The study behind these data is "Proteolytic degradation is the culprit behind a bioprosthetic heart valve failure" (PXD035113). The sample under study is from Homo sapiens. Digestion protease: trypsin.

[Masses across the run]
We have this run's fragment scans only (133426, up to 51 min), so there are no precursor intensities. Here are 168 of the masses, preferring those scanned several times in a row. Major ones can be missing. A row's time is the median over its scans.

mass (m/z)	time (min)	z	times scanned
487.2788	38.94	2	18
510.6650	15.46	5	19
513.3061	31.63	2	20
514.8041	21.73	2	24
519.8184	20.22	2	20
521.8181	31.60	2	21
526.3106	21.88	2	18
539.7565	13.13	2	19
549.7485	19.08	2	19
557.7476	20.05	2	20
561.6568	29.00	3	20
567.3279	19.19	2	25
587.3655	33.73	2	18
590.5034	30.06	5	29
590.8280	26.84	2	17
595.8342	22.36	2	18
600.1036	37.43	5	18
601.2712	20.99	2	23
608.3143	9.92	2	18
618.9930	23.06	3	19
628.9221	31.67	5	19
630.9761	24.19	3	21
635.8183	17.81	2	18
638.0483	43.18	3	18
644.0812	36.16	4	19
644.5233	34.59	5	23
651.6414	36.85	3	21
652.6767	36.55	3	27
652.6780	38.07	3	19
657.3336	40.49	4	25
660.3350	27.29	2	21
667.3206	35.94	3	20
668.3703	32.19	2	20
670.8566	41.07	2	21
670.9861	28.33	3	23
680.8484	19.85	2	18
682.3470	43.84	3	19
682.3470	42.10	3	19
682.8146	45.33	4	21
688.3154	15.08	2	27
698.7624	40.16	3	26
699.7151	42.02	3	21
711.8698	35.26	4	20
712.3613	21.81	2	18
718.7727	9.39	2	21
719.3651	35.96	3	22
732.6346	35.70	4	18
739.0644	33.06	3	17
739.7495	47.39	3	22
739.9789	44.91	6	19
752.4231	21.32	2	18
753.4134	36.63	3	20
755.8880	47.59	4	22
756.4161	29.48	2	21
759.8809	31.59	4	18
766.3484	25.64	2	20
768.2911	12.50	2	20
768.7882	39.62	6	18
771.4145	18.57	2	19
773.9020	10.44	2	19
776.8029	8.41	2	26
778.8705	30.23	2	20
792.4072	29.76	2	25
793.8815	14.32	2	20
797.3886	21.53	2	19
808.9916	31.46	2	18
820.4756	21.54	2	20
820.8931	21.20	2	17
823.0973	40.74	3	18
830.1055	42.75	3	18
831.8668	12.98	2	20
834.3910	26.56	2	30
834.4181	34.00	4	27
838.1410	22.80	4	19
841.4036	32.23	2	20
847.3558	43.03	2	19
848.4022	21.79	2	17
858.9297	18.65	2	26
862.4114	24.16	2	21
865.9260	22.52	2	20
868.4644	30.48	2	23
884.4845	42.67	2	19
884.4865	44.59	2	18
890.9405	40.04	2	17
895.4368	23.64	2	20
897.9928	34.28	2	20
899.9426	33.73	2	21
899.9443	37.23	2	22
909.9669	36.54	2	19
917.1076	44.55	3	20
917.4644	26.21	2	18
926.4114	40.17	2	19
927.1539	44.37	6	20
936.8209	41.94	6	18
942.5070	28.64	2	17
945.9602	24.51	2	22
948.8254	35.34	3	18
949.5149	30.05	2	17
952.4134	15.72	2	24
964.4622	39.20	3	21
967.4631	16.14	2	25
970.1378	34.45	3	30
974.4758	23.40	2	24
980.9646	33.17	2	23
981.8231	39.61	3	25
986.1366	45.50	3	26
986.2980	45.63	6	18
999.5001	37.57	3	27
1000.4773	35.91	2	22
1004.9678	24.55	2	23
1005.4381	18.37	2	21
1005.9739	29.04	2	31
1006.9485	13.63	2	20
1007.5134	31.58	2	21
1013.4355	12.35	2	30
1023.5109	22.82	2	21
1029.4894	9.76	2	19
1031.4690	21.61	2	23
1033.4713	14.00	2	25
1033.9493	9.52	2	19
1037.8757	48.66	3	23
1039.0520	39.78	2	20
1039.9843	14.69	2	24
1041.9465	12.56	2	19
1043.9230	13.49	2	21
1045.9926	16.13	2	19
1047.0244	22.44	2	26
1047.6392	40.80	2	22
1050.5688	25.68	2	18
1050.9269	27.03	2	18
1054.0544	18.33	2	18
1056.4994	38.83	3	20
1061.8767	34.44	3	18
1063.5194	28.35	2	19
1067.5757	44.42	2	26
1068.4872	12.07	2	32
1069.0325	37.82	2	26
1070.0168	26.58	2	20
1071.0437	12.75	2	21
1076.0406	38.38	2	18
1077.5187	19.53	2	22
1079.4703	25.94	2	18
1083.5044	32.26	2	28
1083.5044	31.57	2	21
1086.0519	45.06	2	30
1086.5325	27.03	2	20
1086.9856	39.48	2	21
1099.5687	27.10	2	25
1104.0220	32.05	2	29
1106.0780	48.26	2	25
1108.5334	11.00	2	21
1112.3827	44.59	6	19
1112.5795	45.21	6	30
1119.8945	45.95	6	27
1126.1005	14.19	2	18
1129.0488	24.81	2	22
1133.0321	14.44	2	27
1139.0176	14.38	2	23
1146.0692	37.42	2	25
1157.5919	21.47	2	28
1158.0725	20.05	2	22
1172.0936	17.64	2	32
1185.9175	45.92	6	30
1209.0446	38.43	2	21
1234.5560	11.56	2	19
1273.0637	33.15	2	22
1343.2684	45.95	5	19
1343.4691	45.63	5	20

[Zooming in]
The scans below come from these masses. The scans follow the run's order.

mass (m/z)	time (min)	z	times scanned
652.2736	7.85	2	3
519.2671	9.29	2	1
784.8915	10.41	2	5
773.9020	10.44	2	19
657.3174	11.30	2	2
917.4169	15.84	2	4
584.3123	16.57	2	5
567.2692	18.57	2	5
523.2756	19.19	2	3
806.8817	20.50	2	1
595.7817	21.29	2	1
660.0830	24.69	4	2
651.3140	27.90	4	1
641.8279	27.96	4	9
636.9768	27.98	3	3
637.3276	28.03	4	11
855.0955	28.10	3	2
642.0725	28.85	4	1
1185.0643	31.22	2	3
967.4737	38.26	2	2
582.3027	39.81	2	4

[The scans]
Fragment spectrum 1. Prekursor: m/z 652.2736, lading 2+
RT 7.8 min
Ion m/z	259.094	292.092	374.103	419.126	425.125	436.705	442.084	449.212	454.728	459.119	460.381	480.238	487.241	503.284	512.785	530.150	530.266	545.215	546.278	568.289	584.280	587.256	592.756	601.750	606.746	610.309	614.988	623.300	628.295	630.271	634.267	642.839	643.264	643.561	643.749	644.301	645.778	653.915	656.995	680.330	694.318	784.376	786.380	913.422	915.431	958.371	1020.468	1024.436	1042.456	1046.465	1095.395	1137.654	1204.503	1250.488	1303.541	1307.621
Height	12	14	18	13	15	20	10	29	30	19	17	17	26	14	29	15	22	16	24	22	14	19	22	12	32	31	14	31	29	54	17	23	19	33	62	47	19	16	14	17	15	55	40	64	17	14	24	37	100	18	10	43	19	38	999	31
Best match: TC[Carbamidomethyl]EESSFC[Carbamidomethyl]KR (confident)
Ions assigned: y9-18^2 592.756; y9^2 601.750; y4 610.309; p-18^2 643.264; p-17^2 643.749; y5-17 680.330; y6 784.376; y7 913.422; y8-18 1024.436; y8 1042.456; p 1303.541

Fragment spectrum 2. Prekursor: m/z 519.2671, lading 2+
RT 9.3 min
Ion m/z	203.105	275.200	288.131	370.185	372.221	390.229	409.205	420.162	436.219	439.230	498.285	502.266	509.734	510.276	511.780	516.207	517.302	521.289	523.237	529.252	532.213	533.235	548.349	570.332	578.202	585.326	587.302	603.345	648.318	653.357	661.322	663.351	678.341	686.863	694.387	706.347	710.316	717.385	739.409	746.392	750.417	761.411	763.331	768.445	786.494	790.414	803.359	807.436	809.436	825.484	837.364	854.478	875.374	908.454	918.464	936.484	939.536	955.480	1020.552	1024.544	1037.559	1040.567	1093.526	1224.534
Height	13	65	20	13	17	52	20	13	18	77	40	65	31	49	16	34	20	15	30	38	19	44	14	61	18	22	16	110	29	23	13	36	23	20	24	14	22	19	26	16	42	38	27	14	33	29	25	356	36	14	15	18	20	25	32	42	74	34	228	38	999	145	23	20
Best match: TEGFNVDKK (confident)
Ions assigned: a2 203.105; y3-18 372.221; y3 390.229; b5-17 532.213; y5-18 585.326; y5 603.345; y6 750.417; b7 763.331; y7-17 790.414; y7 807.436; y8-18 918.464; y8 936.484

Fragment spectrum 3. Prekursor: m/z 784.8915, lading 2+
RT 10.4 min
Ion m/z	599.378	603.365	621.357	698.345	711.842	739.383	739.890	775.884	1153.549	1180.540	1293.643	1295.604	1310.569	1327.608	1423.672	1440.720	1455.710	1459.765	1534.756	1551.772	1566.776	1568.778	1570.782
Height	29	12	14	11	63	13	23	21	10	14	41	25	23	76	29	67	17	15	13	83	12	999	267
Best match: LKEC[Carbamidomethyl]C[Carbamidomethyl]EKPLLEK, carrying a sodium ion in place of a proton (+21.982 Da) at an undetermined site (fairly confident)
Ions assigned: y5 599.378; b11^2 711.842; p-18^2 775.884; b9 1180.540; b10 1293.643; y10-17 1310.569; y10 1327.608; y11 1455.710; p 1568.778

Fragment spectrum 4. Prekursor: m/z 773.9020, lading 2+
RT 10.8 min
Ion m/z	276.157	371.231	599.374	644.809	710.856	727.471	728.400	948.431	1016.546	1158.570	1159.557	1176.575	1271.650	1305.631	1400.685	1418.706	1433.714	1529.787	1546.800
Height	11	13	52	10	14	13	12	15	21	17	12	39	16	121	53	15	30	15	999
Compared with scan 3, the neutral mass is about 21.98 Da lighter. Shared peaks include that scan's y5. Shifted by that mass: scan 3's b9 to 1158.570, b10 to 1271.650, y10 to 1305.631, y11 to 1433.714.
Best match: LKEC[Carbamidomethyl]C[Carbamidomethyl]EKPLLEK (confident)
Ions assigned: y2 276.157; b3 371.231; y5 599.374; y10-17^2 644.809; y6 727.471; b7 948.431; y8 1016.546; b9 1158.570; y9-17 1159.557; y9 1176.575; b10 1271.650; y10 1305.631; b11 1400.685; y11 1433.714; p 1546.800

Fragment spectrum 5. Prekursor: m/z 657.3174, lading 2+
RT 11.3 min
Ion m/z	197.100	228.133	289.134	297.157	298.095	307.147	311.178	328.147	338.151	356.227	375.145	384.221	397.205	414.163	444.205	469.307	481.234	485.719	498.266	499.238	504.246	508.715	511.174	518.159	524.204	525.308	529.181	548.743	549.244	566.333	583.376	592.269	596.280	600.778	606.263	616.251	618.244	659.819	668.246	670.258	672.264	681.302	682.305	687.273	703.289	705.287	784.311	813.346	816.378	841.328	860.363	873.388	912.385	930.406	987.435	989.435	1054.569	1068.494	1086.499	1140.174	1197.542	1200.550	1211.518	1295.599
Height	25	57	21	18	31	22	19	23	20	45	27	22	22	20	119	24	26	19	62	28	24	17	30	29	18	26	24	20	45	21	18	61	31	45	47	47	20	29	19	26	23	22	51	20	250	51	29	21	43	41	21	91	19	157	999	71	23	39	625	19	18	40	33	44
Best match: INVGGGLSGDHC[Carbamidomethyl]K (confident)
Ions assigned: b2 228.133; y2-18 289.134; int(HC[Carbamidomethyl]) 298.095; y2 307.147; a4 356.227; b4 384.221; y3 444.205; b6-17 481.234; b6 498.266; b11^2 504.246; y12-17^2 592.269; y12^2 600.778; y5 616.251; y6 703.289; y7 816.378; y8 873.388; y9-18 912.385; y9 930.406; y10 987.435; y11-18 1068.494; y11 1086.499; y12 1200.550

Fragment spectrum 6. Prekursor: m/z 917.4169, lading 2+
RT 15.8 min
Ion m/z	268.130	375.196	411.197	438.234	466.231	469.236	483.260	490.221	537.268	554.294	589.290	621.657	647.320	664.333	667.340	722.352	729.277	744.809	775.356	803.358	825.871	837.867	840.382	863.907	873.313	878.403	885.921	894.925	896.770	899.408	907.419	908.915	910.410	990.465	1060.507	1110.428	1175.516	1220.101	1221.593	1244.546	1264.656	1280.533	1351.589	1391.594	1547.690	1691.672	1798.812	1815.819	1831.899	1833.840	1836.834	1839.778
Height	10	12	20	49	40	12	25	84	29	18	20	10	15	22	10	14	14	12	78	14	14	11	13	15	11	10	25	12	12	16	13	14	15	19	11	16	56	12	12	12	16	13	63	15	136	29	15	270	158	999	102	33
Best match: QGTPVAQM[Oxidation]TEDAVDAER (fairly confident)
Ions assigned: y3 375.196; b5-17 466.231; b5 483.260; y4 490.221; b6-17 537.268; b6 554.294; y5 589.290; b7-18 664.333; y7 775.356; y11 1280.533; y12 1351.589; y14 1547.690

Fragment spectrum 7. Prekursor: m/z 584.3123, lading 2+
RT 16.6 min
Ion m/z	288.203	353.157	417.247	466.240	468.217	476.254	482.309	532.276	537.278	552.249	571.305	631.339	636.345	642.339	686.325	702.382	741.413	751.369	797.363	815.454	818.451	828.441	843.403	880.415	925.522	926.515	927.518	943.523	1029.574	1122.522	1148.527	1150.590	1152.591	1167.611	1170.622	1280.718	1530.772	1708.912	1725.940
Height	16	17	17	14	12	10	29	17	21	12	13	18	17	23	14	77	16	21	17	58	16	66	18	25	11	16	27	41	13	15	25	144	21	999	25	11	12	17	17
Best match: not identified

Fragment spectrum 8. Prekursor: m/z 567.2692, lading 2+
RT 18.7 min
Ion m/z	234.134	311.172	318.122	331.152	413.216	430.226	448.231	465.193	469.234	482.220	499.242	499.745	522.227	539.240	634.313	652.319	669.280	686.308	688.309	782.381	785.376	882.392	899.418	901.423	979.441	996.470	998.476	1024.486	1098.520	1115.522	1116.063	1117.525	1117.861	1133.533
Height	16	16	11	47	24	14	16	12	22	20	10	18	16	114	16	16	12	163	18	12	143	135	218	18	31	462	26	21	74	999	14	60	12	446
Best match: HPNVFGFC[Carbamidomethyl]R (confident)
Ions assigned: int(PNV) 311.172; y2-17 318.122; b3-18 331.152; b4 448.231; y3-17 465.193; y3 482.220; y4 539.240; b6-18 634.313; b6 652.319; y5-17 669.280; y5 686.308; y6 785.376; y7-17 882.392; y7 899.418; y8-17 979.441; y8 996.470; p 1133.533

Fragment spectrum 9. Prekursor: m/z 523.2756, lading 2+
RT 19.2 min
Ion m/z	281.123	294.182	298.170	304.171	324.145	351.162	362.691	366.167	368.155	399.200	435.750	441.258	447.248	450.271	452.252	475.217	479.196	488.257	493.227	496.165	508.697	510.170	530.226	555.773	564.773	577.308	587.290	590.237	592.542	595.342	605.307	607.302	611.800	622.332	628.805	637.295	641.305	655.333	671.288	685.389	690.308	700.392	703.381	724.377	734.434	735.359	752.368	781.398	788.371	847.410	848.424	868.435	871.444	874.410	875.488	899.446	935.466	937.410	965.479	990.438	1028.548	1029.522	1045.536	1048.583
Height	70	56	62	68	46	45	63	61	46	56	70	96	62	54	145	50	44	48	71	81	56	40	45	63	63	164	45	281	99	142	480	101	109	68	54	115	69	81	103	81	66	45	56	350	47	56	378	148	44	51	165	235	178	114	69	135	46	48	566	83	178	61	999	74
Best match: no reliable match

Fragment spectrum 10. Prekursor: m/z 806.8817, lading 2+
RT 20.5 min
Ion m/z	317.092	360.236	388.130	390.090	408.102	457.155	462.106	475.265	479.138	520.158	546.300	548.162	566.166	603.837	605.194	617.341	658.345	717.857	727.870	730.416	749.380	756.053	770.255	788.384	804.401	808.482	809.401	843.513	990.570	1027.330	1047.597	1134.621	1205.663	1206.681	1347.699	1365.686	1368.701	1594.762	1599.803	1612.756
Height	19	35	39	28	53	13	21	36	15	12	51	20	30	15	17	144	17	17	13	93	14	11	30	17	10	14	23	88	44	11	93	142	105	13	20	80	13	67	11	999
Best match: C[Carbamidomethyl]SC[Carbamidomethyl]ASGFLLAADGKR (confident)
Ions assigned: y3 360.236; b3-18 390.090; b3 408.102; y4 475.265; b4 479.138; y5 546.300; b5-18 548.162; b5 566.166; y6 617.341; y14-18^2 717.857; y7 730.416; b7 770.255; y8 843.513; y9 990.570; y10 1047.597; y11 1134.621; y12 1205.663; y13-18 1347.699; y13 1365.686; p 1612.756

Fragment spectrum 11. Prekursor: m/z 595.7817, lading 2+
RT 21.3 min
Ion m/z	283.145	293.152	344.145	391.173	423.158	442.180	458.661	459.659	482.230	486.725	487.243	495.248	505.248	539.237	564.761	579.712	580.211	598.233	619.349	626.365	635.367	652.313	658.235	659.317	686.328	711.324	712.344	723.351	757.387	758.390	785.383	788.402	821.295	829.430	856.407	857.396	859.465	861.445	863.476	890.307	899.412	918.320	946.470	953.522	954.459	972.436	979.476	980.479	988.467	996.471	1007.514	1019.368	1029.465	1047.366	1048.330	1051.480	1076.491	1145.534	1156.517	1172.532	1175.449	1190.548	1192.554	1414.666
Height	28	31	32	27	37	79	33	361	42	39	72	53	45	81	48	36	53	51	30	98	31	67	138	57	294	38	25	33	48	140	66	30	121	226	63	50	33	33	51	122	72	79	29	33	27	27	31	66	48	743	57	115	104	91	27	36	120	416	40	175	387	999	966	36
Relative to scan 8, this peptide measures about 57.03 Da heavier. Recurring here: that scan's y4, y6, y7 and y8. Shifted by that mass: scan 8's b4 to 505.248.
Best match: H[Carbamidomethyl]PNVFGFC[Carbamidomethyl]R (leaning); alternatively [Carbamidomethyl]-HPNVFGFC[Carbamidomethyl]R (doubtful)
Ions assigned, taking the likeliest candidate: b4-18 487.243; b4 505.248; y4 539.237; b5 652.313; y6 785.383; b7 856.407; y7 899.412; y8 996.471; p 1190.548

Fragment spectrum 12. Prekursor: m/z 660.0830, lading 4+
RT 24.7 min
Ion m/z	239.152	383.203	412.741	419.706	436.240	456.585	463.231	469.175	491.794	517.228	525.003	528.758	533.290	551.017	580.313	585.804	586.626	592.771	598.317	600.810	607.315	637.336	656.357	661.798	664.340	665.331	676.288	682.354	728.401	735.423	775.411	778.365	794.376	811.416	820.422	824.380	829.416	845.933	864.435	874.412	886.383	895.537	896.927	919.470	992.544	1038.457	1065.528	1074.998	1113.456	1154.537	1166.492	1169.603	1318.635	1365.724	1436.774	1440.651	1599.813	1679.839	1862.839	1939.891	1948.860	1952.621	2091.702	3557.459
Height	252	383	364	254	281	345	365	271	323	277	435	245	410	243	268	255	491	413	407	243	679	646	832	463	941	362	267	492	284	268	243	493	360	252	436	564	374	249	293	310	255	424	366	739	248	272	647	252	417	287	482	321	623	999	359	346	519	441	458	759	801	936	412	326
Best match: [Carbamidomethyl]-QKPDGVFQEDAPVIHQEM[Oxidation]IGGLR (doubtful); alternatively QKPD[Carbamidomethyl]GVFQEDAPVIHQEM[Oxidation]IGGLR (doubtful)
Ions assigned, taking the likeliest candidate: y9^2 528.758; b10-17^2 592.771; b6-18 664.340; b6-17 665.331; b6 682.354; b7-18 811.416; b7 829.416; y8 919.470; y10 1169.603; y12 1365.724; y13 1436.774

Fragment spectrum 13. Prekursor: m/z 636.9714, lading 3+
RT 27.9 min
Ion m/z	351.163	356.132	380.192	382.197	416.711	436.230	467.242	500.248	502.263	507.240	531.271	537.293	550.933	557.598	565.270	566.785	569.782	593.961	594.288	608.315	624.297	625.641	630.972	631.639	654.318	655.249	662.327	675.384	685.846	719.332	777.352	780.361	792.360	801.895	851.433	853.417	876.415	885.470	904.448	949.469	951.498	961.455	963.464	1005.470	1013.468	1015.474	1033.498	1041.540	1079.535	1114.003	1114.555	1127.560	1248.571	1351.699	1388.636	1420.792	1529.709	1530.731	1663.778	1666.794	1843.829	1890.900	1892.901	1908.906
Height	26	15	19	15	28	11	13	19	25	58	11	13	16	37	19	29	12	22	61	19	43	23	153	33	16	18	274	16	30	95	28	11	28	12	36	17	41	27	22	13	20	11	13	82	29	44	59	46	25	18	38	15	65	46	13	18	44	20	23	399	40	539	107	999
Best match: ELHC[Carbamidomethyl]DKLHVDPENFR (confident)
Ions assigned: b3 380.192; y3 436.230; y8^2 507.240; y4 565.270; b9^2 566.785; y14^3 593.961; b10^2 624.297; p-18^3 630.972; b5 655.249; y5 662.327; y6 777.352; y7 876.415; y8 1013.468; b8-18 1015.474; b8 1033.498; b9-18 1114.555; y11-18 1351.699; y12 1529.709; y13 1666.794; p 1908.906

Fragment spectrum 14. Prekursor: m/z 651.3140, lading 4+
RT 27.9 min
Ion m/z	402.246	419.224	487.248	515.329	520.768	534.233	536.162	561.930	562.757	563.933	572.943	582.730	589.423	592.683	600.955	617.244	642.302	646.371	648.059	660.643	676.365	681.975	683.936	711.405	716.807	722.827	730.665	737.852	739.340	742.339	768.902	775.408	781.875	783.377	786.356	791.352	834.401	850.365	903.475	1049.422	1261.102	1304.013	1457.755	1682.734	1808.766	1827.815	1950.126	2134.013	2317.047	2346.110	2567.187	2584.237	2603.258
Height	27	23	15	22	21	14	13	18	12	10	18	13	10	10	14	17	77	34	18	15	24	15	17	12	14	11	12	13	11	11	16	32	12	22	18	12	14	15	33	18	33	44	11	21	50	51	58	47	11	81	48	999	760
Best match: QKPDGVFQEDAPVIHQEMIGGLR with a calcium ion in place of two protons (+37.947 Da) (unlocalised) (tentative)
Ions assigned: y4 402.246; y5 515.329; y9^2 520.768; b10-18^2 582.730; y6 646.371; b13-17^2 716.807; y7 775.408; b14^2 781.875; y8 903.475; b15-17 1682.734; b16 1827.815; y19 2134.013; y21 2346.110

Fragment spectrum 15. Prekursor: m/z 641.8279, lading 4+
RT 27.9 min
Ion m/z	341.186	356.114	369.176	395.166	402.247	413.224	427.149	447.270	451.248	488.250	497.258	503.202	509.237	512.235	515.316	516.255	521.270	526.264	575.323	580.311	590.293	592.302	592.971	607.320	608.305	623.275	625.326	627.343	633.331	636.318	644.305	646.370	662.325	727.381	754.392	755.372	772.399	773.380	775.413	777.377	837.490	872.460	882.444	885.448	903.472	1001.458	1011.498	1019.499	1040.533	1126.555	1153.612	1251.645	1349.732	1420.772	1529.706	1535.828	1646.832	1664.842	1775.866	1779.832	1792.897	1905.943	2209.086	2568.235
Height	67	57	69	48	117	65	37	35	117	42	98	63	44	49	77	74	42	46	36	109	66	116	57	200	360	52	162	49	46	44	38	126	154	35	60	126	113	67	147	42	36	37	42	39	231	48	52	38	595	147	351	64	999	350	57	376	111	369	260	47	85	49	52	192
Best match: QKPDGVFQEDAPVIHQEMIGGLR (confident)
Ions assigned: int(PDGV) 369.176; int(HQE) 395.166; y4 402.247; int(PVIH) 447.270; b5-17 509.237; b5 526.264; b6-18 607.320; b6-17 608.305; b6 625.326; int(PDGVFQ) 644.305; y6 646.370; b7-18 754.392; b7-17 755.372; b7 772.399; y7 775.413; b8-18 882.444; y8 903.472; b9-18 1011.498; y9 1040.533; y10 1153.612; y12 1349.732; y13 1420.772; y15-18 1646.832; y15 1664.842; y16-17 1775.866; y16 1792.897

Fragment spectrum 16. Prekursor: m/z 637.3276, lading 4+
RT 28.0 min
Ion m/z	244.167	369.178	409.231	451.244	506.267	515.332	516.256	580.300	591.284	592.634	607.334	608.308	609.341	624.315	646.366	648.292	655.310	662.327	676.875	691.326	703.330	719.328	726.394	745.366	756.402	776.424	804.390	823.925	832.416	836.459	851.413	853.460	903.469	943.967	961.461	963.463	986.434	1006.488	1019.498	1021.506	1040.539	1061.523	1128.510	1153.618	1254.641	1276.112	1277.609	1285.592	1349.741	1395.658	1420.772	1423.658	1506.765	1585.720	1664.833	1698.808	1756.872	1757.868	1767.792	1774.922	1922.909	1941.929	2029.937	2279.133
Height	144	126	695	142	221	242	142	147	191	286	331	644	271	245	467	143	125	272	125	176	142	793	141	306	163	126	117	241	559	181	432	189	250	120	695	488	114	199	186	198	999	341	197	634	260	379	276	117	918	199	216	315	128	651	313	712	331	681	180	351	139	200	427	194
Best match: QKPDGVFQED[Dehydrated]APVIHQEMIGGLR (doubtful); alternatively QKPDGVFQE[Dehydrated]DAPVIHQEMIGGLR (doubtful)
Ions assigned, taking the likeliest candidate: int(PDGV) 369.178; y5 515.332; b6-17 608.308; y6 646.366; b14-17^2 745.366; y15^2 823.925; y8 903.469; y9 1040.539; y10 1153.618; y12 1349.741; y13 1420.772; b14 1506.765; y16-18 1756.872; y16-17 1757.868; y16 1774.922

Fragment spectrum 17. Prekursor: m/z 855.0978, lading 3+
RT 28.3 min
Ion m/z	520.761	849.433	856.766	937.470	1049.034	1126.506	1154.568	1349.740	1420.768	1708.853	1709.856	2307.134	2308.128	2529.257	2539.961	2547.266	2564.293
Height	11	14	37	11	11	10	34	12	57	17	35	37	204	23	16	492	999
Best match: unknown

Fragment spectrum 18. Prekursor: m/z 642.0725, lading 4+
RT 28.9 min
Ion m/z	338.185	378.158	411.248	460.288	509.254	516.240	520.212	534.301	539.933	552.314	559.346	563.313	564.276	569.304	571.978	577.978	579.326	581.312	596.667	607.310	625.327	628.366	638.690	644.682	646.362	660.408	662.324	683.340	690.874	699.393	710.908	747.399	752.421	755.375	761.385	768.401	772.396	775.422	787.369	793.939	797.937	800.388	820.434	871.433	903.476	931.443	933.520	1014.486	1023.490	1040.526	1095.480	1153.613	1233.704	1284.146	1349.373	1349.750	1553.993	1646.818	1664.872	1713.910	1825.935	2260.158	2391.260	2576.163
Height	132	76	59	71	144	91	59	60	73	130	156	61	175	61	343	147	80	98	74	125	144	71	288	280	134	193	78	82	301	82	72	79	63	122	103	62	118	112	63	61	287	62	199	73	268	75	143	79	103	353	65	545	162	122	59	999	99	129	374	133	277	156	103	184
Compared with scan 15, this peptide measures about 0.98 Da heavier. Recurring here: that scan's b7, y6, y7, y8, y9, y10, y12 and y15.
Best match: QKPDGVFQ[Deamidated]EDAPVIHQEMIGGLR (tentative); alternatively QKPDGVFQEDAPVIHQEMIGGLR via the M+1 peak (doubtful)
Ions assigned, taking the likeliest candidate: int(PDGVF) 516.240; b6-18 607.310; b6 625.327; y6 646.362; b7-17 755.375; y14^2 768.401; b7 772.396; y7 775.422; y8 903.476; y9-17 1023.490; y9 1040.526; y10 1153.613; y12 1349.750; y15-18 1646.818; y15 1664.872

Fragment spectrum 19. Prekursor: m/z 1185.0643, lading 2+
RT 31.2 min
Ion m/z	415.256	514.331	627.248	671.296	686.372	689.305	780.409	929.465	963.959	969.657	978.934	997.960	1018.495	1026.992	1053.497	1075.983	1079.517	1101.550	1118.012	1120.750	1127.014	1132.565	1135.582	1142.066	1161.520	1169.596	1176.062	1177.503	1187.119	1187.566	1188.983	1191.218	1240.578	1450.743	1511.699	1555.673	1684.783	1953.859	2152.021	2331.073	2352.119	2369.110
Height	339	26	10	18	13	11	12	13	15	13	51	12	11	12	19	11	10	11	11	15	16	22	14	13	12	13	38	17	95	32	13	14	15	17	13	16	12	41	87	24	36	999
Best match: LESEETMVLEAHDAQGDVPVTV (fairly confident)
Ions assigned: y4 415.256; y5 514.331; b6-18 671.296; y7 686.372; b6 689.305; b20^2 1075.983; b21-17^2 1118.012; b10 1161.520; p-18^2 1176.062; y14 1450.743; b14 1555.673; p 2369.110

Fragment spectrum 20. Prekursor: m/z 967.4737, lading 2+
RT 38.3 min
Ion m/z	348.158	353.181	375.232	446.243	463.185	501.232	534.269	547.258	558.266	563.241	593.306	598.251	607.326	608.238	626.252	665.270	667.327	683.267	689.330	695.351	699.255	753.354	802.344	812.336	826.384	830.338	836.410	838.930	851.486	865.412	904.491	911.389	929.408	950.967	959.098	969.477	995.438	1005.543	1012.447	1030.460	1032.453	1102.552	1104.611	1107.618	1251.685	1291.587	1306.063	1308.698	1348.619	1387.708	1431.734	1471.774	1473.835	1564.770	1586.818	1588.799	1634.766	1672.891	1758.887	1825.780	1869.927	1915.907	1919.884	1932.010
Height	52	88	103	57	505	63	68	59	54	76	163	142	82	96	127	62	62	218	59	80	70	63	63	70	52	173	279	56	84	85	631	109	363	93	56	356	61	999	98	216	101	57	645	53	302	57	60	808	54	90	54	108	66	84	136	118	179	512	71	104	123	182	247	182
Best match: M[Oxidation]SLDYGFVTPLTSMSIR (confident)
Ions assigned: b3 348.158; y3 375.232; b4 463.185; y5 593.306; a5 598.251; b5-18 608.238; b5 626.252; b6-18 665.270; b6 683.267; a7 802.344; b7-18 812.336; b7 830.338; b8-64 865.412; y8 904.491; b8-18 911.389; b8 929.408; y9 1005.543; b9-18 1012.447; b9 1030.460; y10 1104.611; y11 1251.685; y12 1308.698; y13 1471.774; y14 1586.818

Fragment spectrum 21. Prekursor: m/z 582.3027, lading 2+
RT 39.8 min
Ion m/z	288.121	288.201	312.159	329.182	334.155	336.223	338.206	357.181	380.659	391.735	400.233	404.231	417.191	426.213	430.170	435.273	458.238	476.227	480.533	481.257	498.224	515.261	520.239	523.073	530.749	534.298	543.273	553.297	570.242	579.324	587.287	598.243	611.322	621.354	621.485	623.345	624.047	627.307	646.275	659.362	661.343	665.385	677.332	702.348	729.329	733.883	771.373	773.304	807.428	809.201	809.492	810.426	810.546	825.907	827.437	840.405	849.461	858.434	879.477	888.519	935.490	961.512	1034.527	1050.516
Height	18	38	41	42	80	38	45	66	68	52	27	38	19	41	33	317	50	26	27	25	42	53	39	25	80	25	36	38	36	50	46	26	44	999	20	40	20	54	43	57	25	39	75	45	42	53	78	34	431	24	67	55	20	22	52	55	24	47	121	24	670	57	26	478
Best match: LDGAWWFLR (confident)
Ions assigned: y2 288.201; a4 329.182; int(WF) 334.155; b4 357.181; int(DGAW) 430.170; y3 435.273; y4 621.354; b6 729.329; y5 807.428; y7 935.490; y8 1050.516

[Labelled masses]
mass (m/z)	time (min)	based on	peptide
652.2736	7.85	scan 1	TC[Carbamidomethyl]EESSFC[Carbamidomethyl]KR
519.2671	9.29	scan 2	TEGFNVDKK
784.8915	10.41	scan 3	LKEC[Carbamidomethyl]C[Carbamidomethyl]EKPLLEK with a sodium ion in place of a proton (+21.982 Da); the site is not settled
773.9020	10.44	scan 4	LKEC[Carbamidomethyl]C[Carbamidomethyl]EKPLLEK
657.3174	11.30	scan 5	INVGGGLSGDHC[Carbamidomethyl]K
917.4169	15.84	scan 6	QGTPVAQM[Oxidation]TEDAVDAER
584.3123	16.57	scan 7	no label
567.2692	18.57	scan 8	HPNVFGFC[Carbamidomethyl]R
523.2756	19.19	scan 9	no label
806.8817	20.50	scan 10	C[Carbamidomethyl]SC[Carbamidomethyl]ASGFLLAADGKR
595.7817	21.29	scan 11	H[Carbamidomethyl]PNVFGFC[Carbamidomethyl]R (site uncertain)
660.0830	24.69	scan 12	[Carbamidomethyl]-QKPDGVFQEDAPVIHQEM[Oxidation]IGGLR (only a guess)
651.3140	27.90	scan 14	QKPDGVFQEDAPVIHQEMIGGLR plus a calcium ion in place of two protons (+37.947 Da), site not determined (only a guess)
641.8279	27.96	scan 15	QKPDGVFQEDAPVIHQEMIGGLR
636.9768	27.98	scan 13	ELHC[Carbamidomethyl]DKLHVDPENFR
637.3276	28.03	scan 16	QKPDGVFQED[Dehydrated]APVIHQEMIGGLR (only a guess)
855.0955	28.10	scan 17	no label
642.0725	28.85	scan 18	QKPDGVFQ[Deamidated]EDAPVIHQEMIGGLR (uncertain)
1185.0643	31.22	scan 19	LESEETMVLEAHDAQGDVPVTV
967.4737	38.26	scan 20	M[Oxidation]SLDYGFVTPLTSMSIR
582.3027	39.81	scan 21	LDGAWWFLR